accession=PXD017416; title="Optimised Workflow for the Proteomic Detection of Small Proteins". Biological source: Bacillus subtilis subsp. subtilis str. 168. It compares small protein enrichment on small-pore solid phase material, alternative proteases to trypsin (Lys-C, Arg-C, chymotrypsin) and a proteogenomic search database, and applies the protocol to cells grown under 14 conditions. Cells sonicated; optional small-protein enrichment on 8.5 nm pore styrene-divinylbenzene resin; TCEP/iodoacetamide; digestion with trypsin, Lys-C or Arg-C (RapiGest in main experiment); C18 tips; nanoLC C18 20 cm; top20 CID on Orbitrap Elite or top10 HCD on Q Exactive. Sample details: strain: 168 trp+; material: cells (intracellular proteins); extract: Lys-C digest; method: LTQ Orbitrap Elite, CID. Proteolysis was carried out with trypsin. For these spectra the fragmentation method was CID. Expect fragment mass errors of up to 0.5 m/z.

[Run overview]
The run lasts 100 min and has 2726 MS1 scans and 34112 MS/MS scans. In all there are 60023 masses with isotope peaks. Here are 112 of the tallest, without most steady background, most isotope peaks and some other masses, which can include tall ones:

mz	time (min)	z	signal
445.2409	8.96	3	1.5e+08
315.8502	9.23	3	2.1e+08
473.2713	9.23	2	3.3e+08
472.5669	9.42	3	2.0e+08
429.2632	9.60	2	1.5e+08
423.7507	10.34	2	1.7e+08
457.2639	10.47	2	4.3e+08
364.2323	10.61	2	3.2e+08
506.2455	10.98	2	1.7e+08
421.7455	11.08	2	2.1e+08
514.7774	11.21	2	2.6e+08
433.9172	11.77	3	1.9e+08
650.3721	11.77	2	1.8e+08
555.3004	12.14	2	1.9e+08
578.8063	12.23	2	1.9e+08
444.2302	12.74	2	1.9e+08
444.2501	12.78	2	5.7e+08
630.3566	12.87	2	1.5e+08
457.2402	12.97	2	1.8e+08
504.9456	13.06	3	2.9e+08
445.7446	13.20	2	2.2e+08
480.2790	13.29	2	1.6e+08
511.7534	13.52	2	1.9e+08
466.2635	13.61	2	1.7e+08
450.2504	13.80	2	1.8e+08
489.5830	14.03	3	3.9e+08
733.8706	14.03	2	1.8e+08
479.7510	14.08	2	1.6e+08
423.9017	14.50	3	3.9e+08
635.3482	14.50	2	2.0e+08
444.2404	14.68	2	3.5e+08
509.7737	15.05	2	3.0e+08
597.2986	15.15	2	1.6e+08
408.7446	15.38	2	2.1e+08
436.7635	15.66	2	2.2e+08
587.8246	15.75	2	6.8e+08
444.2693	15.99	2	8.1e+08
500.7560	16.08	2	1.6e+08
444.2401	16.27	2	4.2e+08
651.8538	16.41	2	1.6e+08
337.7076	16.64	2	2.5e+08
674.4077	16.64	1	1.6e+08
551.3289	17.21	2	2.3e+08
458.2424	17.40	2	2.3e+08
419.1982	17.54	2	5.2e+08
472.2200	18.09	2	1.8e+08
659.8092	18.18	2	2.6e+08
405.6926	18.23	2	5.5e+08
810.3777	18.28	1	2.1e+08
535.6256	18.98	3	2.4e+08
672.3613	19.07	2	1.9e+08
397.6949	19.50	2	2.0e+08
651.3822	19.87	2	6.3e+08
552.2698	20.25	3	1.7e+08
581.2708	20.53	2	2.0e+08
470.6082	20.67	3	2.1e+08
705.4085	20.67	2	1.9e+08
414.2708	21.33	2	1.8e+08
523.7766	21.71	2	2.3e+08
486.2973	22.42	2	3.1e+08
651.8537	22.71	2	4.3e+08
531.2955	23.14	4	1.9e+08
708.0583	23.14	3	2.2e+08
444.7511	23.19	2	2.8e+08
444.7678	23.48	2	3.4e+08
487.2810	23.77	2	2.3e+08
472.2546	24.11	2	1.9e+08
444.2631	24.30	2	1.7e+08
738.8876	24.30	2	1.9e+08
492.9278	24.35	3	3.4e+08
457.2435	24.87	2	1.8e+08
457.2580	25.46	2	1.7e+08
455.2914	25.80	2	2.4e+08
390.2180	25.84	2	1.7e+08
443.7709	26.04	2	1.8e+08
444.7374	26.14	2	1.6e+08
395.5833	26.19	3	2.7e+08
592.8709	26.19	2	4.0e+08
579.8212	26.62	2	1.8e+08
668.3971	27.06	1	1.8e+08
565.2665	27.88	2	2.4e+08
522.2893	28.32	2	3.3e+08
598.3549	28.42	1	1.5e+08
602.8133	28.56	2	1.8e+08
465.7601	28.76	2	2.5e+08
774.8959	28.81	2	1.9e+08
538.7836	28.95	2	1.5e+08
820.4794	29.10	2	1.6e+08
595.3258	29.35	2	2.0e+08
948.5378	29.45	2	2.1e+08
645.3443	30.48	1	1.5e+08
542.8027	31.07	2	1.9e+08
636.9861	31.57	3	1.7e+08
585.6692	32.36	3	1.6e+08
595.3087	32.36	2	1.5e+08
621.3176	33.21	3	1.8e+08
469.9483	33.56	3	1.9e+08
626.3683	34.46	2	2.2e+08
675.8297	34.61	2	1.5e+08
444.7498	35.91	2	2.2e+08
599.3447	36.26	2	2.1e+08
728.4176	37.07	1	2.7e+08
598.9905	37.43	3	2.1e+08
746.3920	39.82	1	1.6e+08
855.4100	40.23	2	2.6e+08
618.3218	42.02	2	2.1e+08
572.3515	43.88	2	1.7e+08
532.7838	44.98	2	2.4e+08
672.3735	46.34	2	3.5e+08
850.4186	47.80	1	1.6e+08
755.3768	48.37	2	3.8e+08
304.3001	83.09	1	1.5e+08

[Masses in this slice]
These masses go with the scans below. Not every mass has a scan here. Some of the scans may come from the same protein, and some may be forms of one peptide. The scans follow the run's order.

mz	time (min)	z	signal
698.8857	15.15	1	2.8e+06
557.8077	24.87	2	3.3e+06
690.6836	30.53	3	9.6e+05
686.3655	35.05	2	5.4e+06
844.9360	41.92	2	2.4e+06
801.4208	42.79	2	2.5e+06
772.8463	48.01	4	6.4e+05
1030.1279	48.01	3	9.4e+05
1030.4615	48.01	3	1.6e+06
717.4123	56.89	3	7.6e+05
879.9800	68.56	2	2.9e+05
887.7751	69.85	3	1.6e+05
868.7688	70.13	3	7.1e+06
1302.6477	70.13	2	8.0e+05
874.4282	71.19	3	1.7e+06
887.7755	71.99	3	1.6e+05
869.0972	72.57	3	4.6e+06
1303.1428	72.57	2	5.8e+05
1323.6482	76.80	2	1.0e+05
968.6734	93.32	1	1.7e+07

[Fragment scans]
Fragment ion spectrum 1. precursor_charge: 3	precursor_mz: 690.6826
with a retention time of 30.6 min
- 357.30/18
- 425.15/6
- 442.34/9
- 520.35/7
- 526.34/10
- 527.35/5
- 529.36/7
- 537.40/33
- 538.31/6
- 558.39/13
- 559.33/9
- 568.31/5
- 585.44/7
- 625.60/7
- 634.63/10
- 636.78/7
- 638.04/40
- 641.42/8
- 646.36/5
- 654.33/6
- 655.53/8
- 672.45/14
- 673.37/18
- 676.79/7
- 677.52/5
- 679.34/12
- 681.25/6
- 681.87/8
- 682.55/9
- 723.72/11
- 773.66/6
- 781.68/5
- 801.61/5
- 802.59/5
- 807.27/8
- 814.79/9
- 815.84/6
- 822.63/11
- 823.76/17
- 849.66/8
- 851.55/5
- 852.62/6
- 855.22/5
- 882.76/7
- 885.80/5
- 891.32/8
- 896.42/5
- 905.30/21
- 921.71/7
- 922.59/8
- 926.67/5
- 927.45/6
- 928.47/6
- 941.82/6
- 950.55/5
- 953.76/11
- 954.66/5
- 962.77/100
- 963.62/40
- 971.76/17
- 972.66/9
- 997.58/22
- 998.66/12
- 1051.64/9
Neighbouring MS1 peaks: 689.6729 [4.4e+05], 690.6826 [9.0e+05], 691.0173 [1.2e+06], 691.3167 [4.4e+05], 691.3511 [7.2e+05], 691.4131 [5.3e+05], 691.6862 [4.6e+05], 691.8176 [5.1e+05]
What each peak is:
425.15 → y3
526.34 → y4
537.40 → y8(2+)
950.55 → y15(2+)
568.31 → b6
997.58 → b9
723.72 → b12(2+)
823.76 → b14(2+)
905.30 → b15(2+)
962.77 → b16(2+)
998.66 → b9 iso1
Leading candidate: GLIRAGQWDYERVTYDK (very high)
Protein: Uncharacterized protein YlbA (ylbA, O34743)

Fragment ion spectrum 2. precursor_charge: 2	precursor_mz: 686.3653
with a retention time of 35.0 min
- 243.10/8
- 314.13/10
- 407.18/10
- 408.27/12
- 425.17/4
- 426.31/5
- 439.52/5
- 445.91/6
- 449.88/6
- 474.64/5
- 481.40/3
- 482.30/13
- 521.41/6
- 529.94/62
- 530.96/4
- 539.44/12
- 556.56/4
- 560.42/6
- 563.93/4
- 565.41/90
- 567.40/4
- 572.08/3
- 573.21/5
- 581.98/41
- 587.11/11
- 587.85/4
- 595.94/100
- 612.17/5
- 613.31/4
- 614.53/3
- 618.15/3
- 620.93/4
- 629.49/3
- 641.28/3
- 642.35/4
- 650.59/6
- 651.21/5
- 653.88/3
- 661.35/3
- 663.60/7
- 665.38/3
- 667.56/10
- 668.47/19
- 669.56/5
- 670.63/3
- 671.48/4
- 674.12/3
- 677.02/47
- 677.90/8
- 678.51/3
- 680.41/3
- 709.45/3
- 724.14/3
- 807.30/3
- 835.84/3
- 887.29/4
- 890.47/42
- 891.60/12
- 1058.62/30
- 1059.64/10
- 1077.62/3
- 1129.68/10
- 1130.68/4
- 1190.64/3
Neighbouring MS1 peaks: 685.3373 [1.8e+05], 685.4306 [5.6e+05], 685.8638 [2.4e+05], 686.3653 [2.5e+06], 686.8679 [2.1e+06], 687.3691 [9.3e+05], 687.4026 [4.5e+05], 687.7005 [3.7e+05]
What each peak is:
565.41 → y4
680.41 → y5
890.47 → y7
445.91 → y7(2+)
481.40 → y8(2+)
1058.62 → y9
529.94 → y9(2+)
1129.68 → y10
243.10 → b2
314.13 → b3
482.30 → b5
1077.62 → b10
539.44 → b10(2+)
1190.64 → b11
595.94 → b11(2+)
677.02 → parent-H2O(2+)
891.60 → y7 iso1
1130.68 → y10 iso1
Leading candidate: LEAPAPIDRNIY (very high)
Protein: Glutamine synthetase (glnA, P12425)

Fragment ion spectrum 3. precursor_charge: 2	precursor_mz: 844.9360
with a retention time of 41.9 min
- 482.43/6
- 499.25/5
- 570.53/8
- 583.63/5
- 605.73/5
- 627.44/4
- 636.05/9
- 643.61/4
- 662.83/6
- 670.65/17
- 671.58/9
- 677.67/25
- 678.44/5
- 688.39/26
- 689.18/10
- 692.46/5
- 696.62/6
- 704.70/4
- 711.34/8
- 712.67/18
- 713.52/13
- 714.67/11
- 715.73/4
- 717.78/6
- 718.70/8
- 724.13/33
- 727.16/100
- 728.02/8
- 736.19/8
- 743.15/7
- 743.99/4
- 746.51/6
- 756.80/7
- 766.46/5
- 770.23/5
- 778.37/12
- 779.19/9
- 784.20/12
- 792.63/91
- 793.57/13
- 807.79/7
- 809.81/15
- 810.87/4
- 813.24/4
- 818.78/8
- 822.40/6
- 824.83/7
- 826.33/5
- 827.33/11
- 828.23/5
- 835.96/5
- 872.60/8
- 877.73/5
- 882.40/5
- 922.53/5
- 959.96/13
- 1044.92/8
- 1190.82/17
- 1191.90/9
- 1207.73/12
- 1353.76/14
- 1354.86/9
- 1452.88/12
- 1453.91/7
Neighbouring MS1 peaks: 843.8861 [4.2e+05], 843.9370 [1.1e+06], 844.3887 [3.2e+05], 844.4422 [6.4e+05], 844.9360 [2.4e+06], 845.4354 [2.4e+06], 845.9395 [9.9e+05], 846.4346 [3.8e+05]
Relative to scan 2, this peptide measures about 317.14 Da heavier. Shared peaks include that scan's b5 and b11. Shifted by that mass, divided by the ion's charge: scan 2's y4 to 882.40 (y7 here), y7 to 1207.73 (y10 here), y9(2+) to 688.39 (y12(2+) here).
What each peak is:
499.25 → y4
882.40 → y7
1207.73 → y10
688.39 → y12(2+)
724.13 → y13(2+)
482.43 → b5
692.46 → b7
1190.82 → b11
1353.76 → b12
677.67 → b12(2+)
1452.88 → b13
727.16 → b13(2+)
792.63 → b14(2+)
1191.90 → b11 iso1
1354.86 → b12 iso1
1453.91 → b13 iso1
Leading candidate: LEAPAPIDRNIYVMS (very high)
Protein: Glutamine synthetase (glnA, P12425)

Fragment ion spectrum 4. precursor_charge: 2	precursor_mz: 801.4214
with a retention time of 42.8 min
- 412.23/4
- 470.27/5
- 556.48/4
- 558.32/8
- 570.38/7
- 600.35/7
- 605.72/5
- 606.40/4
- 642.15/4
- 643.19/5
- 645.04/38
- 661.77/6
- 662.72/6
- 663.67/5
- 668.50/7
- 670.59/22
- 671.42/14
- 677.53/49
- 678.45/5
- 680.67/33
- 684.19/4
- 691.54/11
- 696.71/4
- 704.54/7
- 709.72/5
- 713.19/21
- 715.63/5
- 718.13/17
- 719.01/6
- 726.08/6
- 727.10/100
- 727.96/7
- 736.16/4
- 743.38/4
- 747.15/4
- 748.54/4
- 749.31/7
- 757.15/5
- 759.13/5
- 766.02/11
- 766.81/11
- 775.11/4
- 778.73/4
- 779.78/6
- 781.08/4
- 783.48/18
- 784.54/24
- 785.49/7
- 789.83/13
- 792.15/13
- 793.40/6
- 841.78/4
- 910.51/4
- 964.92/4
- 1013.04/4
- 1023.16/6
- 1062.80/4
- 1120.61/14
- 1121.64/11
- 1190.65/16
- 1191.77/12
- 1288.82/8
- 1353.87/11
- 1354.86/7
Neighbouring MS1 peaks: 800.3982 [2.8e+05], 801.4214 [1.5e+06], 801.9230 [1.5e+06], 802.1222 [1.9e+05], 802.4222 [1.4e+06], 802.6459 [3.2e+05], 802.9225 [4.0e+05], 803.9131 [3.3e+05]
Relative to scan 3, this peptide measures about 87.03 Da lighter. The peaks in common include scan 3's b11, b12, b12(2+) and b13(2+). Shifted by that mass, divided by the ion's charge: that scan's y4 to 412.23 (y3 here), y10 to 1120.61 (y9 here), y12(2+) to 645.04 (y11(2+) here), y13(2+) to 680.67 (y12(2+) here).
What each peak is:
412.23 → y3
910.51 → y7
1120.61 → y9
1191.77 → y10
1288.82 → y11
645.04 → y11(2+)
680.67 → y12(2+)
1190.65 → b11
1353.87 → b12
677.53 → b12(2+)
727.10 → b13(2+)
718.13 → b13-H2O(2+)
1121.64 → y9 iso1
1354.86 → b12 iso1
Leading candidate: LEAPAPIDRNIYVM (very high)
Protein: Glutamine synthetase (glnA, P12425)

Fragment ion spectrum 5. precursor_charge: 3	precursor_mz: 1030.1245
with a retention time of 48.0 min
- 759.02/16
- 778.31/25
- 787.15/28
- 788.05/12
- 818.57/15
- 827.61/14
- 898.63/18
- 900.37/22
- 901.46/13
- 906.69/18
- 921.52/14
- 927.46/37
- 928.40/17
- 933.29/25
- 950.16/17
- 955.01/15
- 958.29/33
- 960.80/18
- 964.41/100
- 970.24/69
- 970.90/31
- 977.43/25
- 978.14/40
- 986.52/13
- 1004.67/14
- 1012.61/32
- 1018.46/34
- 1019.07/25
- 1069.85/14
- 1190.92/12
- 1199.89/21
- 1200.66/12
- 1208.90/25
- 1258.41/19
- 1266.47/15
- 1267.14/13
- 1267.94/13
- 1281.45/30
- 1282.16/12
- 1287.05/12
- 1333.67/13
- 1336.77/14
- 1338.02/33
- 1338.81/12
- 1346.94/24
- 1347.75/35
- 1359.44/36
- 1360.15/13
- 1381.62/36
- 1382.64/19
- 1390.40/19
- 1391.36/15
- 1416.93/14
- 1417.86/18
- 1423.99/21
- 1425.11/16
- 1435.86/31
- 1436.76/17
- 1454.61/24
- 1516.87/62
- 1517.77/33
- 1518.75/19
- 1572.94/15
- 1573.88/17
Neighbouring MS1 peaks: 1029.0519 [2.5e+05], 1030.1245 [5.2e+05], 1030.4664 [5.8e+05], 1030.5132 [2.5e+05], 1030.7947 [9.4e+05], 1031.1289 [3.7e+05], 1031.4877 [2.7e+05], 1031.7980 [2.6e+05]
What each peak is:
1516.87 → y11
759.02 → y11(2+)
827.61 → y12(2+)
1069.85 → y16(2+)
1266.47 → y19(2+)
1359.44 → y20(2+)
1423.99 → y21(2+)
1336.77 → b10
1435.86 → b11
1572.94 → b12
787.15 → b12(2+)
1281.45 → b19(2+)
1346.94 → b20(2+)
1390.40 → b21(2+)
927.46 → b21(3+)
1454.61 → b22(2+)
970.24 → b22(3+)
1199.89 → b18(2+) or y18-H2O(2+)
1208.90 → y18(2+) or b9
1436.76 → b11 iso1
1517.77 → y11 iso1
1573.88 → b12 iso1
Leading candidate: EIEWDMFRTQVHPWEREQYMSQY (very high)
Protein: Glutamine synthetase (glnA, P12425)

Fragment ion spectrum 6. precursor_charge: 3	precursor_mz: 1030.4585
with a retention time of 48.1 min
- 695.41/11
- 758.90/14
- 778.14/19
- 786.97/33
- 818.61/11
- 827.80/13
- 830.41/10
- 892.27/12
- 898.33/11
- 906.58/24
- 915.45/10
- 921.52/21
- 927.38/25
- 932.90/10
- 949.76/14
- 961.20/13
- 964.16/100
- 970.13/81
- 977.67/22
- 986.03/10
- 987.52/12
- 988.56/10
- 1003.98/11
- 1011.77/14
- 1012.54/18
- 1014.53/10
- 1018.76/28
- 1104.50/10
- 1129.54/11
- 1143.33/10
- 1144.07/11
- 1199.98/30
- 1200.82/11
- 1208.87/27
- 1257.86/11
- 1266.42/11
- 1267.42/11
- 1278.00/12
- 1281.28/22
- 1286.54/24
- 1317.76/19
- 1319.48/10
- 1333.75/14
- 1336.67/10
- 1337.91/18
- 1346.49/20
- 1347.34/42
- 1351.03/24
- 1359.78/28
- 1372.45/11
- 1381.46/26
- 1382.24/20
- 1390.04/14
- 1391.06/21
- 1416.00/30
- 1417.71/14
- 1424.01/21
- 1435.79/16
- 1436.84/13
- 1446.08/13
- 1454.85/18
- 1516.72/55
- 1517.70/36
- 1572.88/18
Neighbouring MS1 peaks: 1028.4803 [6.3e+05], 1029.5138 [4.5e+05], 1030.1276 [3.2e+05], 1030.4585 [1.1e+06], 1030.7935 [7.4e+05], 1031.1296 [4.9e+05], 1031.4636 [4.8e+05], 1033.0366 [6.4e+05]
What each peak is:
827.80 → y12(2+)
1266.42 → y19(2+)
1359.78 → y20(2+)
1424.01 → y21(2+)
1336.67 → b10
1435.79 → b11
1572.88 → b12
786.97 → b12(2+)
1199.98 → b18(2+)
1281.28 → b19(2+)
1390.04 → b21(2+)
1454.85 → b22(2+)
970.13 → b22(3+)
1436.84 → b11 iso1
Leading candidate: EIEWDMFRTQVHPWEREQYMSQ[Deamidated]Y (low); else EIEWDMFRTQVHPWEREQ[Deamidated]YMSQY (very low); else EIEWDMFRTQVHPWEREQYMSQY picked at isotope +1 (very low)
Protein: Glutamine synthetase (glnA, P12425), if the peptide is right

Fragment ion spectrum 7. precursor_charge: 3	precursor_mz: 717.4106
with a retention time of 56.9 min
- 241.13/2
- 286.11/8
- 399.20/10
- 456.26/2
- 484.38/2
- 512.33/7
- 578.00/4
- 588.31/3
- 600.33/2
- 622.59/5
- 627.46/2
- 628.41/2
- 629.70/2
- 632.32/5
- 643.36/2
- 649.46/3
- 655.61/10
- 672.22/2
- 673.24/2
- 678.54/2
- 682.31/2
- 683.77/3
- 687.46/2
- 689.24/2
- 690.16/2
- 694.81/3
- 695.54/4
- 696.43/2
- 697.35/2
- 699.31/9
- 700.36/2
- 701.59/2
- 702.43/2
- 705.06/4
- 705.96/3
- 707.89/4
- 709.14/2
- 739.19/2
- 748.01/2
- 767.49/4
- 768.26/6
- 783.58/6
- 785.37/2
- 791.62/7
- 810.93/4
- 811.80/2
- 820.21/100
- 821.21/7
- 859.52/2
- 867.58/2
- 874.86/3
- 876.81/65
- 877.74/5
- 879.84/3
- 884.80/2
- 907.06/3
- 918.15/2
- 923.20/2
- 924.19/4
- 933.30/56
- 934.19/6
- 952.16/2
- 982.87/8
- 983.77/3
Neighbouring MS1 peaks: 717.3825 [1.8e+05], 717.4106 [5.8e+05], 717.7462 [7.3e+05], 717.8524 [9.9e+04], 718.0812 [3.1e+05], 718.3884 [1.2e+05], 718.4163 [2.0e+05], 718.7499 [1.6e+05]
What each peak is:
578.00 → y10(2+)
748.01 → y13(2+)
791.62 → y14(2+)
820.21 → y15(2+)
876.81 → y16(2+)
933.30 → y17(2+)
982.87 → y18(2+)
655.61 → y18(3+)
286.11 → b3
399.20 → b4
512.33 → b5
Leading candidate: DAVLIGSQIVSSLQHIVSRK (very high)
Protein: Putative amidohydrolase YhaA (yhaA, O07598)

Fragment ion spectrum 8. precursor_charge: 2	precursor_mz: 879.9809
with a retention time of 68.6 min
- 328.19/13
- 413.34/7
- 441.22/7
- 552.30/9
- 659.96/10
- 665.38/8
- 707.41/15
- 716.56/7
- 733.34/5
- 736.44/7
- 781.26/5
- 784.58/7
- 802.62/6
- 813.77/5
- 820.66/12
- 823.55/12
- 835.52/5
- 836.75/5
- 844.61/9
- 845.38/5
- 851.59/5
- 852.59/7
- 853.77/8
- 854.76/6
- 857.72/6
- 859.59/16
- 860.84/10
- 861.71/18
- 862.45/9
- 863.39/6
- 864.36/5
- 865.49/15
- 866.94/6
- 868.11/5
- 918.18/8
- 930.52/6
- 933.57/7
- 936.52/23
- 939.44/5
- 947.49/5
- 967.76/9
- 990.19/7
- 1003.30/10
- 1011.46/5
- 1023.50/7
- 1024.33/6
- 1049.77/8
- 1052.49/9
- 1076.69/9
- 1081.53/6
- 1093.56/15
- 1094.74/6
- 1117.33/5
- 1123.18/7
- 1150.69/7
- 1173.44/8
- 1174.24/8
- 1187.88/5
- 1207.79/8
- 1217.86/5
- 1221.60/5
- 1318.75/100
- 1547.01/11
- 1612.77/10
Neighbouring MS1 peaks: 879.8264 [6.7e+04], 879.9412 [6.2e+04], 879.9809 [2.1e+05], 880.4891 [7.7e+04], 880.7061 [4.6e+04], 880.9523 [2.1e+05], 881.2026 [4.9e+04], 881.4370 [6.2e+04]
What each peak is:
552.30 → y4
665.38 → y5
736.44 → y6
865.49 → y7
936.52 → y8
1150.69 → y10
1221.60 → y11
1318.75 → y12
659.96 → y12(2+)
716.56 → y13(2+)
1547.01 → y14
328.19 → b3
441.22 → b4
823.55 → b8
1023.50 → b10
1207.79 → b12
1612.77 → b15
707.41 → y13-H2O(2+)
1076.69 → b11-H2O
413.34 → a4
Leading candidate: IVDLPATLAEALEEFK (very high)
Protein: Glutamine synthetase (glnA, P12425)

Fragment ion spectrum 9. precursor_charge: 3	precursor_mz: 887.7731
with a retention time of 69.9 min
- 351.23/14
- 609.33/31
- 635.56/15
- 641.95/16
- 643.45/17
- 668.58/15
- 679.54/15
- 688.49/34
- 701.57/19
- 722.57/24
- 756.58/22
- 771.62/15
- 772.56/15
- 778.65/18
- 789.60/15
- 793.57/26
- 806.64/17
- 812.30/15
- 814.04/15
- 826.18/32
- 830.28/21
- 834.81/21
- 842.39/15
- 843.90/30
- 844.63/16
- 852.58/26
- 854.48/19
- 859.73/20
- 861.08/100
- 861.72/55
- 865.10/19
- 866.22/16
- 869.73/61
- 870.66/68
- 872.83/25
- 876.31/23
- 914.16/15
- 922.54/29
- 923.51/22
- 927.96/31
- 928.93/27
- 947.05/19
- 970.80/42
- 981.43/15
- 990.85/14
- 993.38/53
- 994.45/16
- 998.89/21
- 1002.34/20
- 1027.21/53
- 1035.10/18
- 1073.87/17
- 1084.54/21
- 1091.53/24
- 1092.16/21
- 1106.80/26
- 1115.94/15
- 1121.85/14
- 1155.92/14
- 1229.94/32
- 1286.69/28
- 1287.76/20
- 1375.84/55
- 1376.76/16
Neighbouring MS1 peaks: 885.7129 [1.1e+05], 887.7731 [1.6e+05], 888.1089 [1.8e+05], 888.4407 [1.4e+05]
What each peak is: no assignments
Leading candidate: none found

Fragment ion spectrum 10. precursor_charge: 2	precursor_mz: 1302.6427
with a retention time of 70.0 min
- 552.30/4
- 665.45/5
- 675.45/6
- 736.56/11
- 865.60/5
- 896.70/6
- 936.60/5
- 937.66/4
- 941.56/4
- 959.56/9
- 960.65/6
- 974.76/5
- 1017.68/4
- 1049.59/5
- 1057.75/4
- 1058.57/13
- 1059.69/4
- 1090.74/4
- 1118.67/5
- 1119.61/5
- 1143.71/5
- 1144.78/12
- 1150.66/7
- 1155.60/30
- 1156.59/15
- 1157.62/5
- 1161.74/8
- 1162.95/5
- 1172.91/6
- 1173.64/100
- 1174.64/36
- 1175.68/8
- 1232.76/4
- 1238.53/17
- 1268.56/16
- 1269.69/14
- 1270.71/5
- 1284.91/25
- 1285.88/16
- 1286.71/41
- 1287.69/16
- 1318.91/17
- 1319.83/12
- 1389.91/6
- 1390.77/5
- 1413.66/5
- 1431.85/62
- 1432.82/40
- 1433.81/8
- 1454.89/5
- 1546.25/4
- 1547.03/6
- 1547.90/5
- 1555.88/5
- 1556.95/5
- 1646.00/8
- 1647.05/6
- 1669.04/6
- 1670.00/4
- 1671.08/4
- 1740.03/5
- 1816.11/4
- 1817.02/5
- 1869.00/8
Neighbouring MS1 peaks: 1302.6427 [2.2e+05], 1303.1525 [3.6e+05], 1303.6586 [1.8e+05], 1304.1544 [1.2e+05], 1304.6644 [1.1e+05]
Against scan 8, the neutral mass is about 845.32 Da heavier. Shared peaks include scan 8's y4, y5, y6, y7, y8, y10, y12 and y14. Shifted by that mass: that scan's b3 to 1173.64 (b10 here), b4 to 1286.71 (b11 here), b8 to 1669.04 (b15 here), b10 to 1869.00 (b17 here).
What each peak is:
552.30 → y4
665.45 → y5
736.56 → y6
865.60 → y7
936.60 → y8
1049.59 → y9
1150.66 → y10
1318.91 → y12
1431.85 → y13
1547.03 → y14
1646.00 → y15
1816.11 → y17
1238.53 → y22(2+)
675.45 → b5
959.56 → b8
1058.57 → b9
1173.64 → b10
1286.71 → b11
1454.89 → b13
1555.88 → b14
1669.04 → b15
1740.03 → b16
1869.00 → b17
941.56 → b8-H2O
1155.60 → b10-H2O
1268.56 → b11-H2O
960.65 → b8 iso1
1059.69 → b9 iso1
1174.64 → b10 iso1
1287.69 → b11 iso1
1319.83 → y12 iso1
1432.82 → y13 iso1
1547.90 → y14 iso1
1556.95 → b14 iso1
1647.05 → y15 iso1
1670.00 → b15 iso1
1817.02 → y17 iso1
Leading candidate: EERMENGIVDLPATLAEALEEFK (very high)
Protein: Glutamine synthetase (glnA, P12425)

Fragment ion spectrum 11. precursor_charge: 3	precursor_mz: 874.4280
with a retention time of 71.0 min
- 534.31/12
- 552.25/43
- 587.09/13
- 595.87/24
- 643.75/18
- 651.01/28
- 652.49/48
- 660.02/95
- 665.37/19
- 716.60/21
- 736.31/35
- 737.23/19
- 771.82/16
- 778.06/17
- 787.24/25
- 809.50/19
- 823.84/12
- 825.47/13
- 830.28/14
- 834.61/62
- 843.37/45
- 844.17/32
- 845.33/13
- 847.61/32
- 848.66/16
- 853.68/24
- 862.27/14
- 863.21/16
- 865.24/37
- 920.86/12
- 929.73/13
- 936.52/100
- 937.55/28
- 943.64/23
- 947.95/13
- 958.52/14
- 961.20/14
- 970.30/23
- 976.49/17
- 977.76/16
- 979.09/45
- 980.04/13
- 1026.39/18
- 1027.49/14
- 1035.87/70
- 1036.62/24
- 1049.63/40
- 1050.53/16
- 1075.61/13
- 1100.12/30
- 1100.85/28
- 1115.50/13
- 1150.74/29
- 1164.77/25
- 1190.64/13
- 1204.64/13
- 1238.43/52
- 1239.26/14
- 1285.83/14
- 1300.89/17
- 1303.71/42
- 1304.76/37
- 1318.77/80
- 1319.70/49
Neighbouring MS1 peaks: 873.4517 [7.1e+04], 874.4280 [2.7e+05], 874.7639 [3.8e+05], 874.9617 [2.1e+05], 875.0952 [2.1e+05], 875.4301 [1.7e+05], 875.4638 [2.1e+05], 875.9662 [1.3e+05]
Compared with scan 10, the neutral mass is about 16.99 Da heavier. Shared peaks include scan 10's y4, y5, y7, y8, y9, y10 and y12. Moved by the same mass: that scan's b8 to 976.49, b9 to 1075.61, b10 to 1190.64, b11 to 1303.71.
What each peak is:
552.25 → y4
665.37 → y5
865.24 → y7
936.52 → y8
1049.63 → y9
1150.74 → y10
1318.77 → y12
660.02 → y12(2+)
716.60 → y13(2+)
823.84 → y15(2+)
863.21 → b7
976.49 → b8
1075.61 → b9
1190.64 → b10
595.87 → b10(2+)
1303.71 → b11
652.49 → b11(2+)
787.24 → b14(2+)
843.37 → b15(2+)
943.64 → b17(2+)
979.09 → b18(2+)
1035.87 → b19(2+)
1100.12 → b20(2+)
1164.77 → b21(2+)
1238.43 → b22(2+)
958.52 → b8-H2O
834.61 → b15-H2O(2+)
534.31 → y4-H2O or a4
736.31 → y6 or b13(2+)
937.55 → y8 iso1
1050.53 → y9 iso1
1304.76 → b11 iso1
1319.70 → y12 iso1
Leading candidate: EERM[Oxidation]EN[Deamidated]GIVDLPATLAEALEEFK (moderate); else EER[Deamidated]M[Oxidation]ENGIVDLPATLAEALEEFK (very low)
The site of the modification is ambiguous.
Protein: Glutamine synthetase (glnA, P12425)

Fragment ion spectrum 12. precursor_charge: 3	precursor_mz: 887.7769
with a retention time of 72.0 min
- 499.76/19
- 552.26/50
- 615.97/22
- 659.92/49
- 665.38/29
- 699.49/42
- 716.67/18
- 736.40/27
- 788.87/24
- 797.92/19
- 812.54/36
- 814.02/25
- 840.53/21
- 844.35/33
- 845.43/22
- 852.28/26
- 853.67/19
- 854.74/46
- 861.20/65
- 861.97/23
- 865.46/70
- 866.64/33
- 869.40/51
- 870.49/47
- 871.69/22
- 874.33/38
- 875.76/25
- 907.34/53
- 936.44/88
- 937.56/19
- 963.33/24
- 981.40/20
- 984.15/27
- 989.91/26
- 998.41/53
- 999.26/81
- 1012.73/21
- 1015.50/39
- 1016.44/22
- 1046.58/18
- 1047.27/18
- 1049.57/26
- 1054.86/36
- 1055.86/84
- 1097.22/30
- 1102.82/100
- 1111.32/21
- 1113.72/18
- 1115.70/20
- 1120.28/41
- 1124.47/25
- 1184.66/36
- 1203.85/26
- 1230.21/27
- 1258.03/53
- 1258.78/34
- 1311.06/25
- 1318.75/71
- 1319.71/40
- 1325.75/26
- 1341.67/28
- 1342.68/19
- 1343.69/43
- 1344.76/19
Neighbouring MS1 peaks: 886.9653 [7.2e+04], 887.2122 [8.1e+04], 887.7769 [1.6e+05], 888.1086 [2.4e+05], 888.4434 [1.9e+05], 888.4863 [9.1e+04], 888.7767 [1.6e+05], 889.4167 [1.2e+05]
What each peak is:
552.26 → y4
665.38 → y5
736.40 → y6
865.46 → y7
936.44 → y8
1049.57 → y9
1318.75 → y12
659.92 → y12(2+)
716.67 → y13(2+)
1124.47 → y20(2+)
615.97 → b10(2+)
1343.69 → b11
999.26 → b18(2+)
1055.86 → b19(2+)
1120.28 → b20(2+)
1184.66 → b21(2+)
1258.03 → b22(2+)
797.92 → b14-H2O(2+)
1046.58 → b19-H2O(2+)
866.64 → y7 iso1
937.56 → y8 iso1
1319.71 → y12 iso1
1344.76 → b11 iso1
Leading candidate: EERM[Carbamidomethyl]ENGIVDLPATLAEALEEFK (very low); else EERME[Carbamidomethyl]NGIVDLPATLAEALEEFK (very low); else EE[Carbamidomethyl]RMENGIVDLPATLAEALEEFK (very low); else E[Carbamidomethyl]ERMENGIVDLPATLAEALEEFK (very low)
The site of the modification is ambiguous.
Protein: Glutamine synthetase (glnA, P12425), if the peptide is right

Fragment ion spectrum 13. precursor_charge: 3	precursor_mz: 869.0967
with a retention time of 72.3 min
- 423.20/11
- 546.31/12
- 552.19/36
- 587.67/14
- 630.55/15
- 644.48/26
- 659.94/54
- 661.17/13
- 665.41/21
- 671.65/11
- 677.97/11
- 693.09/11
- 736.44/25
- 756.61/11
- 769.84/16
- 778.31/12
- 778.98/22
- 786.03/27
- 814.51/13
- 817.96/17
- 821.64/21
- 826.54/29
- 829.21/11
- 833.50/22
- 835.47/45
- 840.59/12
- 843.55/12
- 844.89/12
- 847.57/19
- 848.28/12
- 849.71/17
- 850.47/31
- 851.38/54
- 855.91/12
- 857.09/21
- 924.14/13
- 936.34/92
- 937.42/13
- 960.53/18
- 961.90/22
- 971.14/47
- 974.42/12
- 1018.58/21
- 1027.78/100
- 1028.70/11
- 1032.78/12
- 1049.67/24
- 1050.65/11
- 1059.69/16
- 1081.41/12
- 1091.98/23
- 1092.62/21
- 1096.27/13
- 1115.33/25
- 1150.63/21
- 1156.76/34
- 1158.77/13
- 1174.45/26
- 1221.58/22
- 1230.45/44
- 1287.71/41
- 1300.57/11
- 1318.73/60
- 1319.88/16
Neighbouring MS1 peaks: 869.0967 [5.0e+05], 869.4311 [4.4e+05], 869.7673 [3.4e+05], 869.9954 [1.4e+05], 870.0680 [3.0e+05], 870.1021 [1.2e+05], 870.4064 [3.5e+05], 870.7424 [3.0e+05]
Compared with scan 10, this peptide measures about 1.00 Da heavier. Recurring here: that scan's y4, y5, y6, y8, y9, y10 and y12.
What each peak is:
423.20 → y3
552.19 → y4
665.41 → y5
736.44 → y6
936.34 → y8
1049.67 → y9
1150.63 → y10
1221.58 → y11
1318.73 → y12
659.94 → y12(2+)
1096.27 → y20(2+)
546.31 → b4
960.53 → b8
1059.69 → b9
1287.71 → b11
644.48 → b11(2+)
693.09 → b12(2+)
778.98 → b14(2+)
835.47 → b15(2+)
971.14 → b18(2+)
1027.78 → b19(2+)
1091.98 → b20(2+)
1156.76 → b21(2+)
1230.45 → b22(2+)
826.54 → b15-H2O(2+) or y22(3+)
1174.45 → b10 or y21(2+)
937.42 → y8 iso1
1050.65 → y9 iso1
1319.88 → y12 iso1
Leading candidate: EERMEN[Deamidated]GIVDLPATLAEALEEFK (high)
Protein: Glutamine synthetase (glnA, P12425)

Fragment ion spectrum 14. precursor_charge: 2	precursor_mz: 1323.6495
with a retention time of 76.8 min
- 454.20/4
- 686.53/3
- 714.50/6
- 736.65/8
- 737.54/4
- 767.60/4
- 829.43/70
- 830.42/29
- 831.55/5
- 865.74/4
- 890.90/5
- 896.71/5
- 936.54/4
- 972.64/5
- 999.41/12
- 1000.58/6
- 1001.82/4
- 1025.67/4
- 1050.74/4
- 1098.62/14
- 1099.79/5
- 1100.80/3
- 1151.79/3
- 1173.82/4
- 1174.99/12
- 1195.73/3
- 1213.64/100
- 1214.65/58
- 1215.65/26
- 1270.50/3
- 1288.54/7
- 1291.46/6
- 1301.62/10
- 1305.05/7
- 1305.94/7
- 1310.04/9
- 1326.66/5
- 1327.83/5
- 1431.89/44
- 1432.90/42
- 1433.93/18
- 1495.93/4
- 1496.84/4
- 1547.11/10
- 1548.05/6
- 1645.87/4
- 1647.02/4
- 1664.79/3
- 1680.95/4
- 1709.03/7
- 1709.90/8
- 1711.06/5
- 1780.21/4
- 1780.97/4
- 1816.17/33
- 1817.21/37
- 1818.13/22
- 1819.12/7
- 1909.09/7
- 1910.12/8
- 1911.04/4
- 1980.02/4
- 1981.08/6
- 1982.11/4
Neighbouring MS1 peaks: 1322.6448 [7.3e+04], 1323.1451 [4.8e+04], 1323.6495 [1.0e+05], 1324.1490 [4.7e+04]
What each peak is:
736.65 → y6
865.74 → y7
936.54 → y8
1431.89 → y13
1547.11 → y14
1816.17 → y17
1215.65 → b10
1496.84 → b13
1911.04 → b17
1982.11 → b18
737.54 → y6 iso1
1432.90 → y13 iso1
1548.05 → y14 iso1
1817.21 → y17 iso1
Leading candidate: [Delta:H(2)C(2)]-EERM[Oxidation]ENGIVDLPATLAEALEEFK (very low)
Protein: Glutamine synthetase (glnA, P12425), if the peptide is right

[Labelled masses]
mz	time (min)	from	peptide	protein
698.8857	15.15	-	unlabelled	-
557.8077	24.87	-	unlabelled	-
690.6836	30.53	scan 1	GLIRAGQWDYERVTYDK	ylbA
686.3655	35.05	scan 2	LEAPAPIDRNIY	glnA
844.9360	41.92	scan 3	LEAPAPIDRNIYVMS	glnA
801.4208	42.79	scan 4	LEAPAPIDRNIYVM	glnA
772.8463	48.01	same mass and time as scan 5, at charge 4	EIEWDMFRTQVHPWEREQYMSQY	glnA
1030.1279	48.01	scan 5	EIEWDMFRTQVHPWEREQYMSQY	glnA
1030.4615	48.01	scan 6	EIEWDMFRTQVHPWEREQYMSQ[Deamidated]Y (only a guess)	glnA, if the peptide is right
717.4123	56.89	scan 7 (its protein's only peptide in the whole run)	DAVLIGSQIVSSLQHIVSRK	yhaA (rests on one peptide)
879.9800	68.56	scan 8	IVDLPATLAEALEEFK	glnA
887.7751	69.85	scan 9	unlabelled	-
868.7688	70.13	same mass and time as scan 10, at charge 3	EERMENGIVDLPATLAEALEEFK	glnA
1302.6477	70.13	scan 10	EERMENGIVDLPATLAEALEEFK	glnA
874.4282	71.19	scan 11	EERM[Oxidation]EN[Deamidated]GIVDLPATLAEALEEFK (site uncertain)	glnA
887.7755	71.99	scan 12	EERM[Carbamidomethyl]ENGIVDLPATLAEALEEFK (only a guess)	glnA, if the peptide is right
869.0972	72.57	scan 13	EERMEN[Deamidated]GIVDLPATLAEALEEFK	glnA
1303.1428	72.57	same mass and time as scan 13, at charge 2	EERMEN[Deamidated]GIVDLPATLAEALEEFK	glnA
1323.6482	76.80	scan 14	[Delta:H(2)C(2)]-EERM[Oxidation]ENGIVDLPATLAEALEEFK (only a guess)	glnA, if the peptide is right
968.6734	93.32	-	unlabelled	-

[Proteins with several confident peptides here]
- Scans 2, 3, 4, 5, 8, 10, 11 and 13: 6 peptides of Glutamine synthetase (glnA, P12425). These scans cover residues 362-376, 378-400 and 422-444 of its 444 residues. Scans 6, 12 and 14 may belong here too.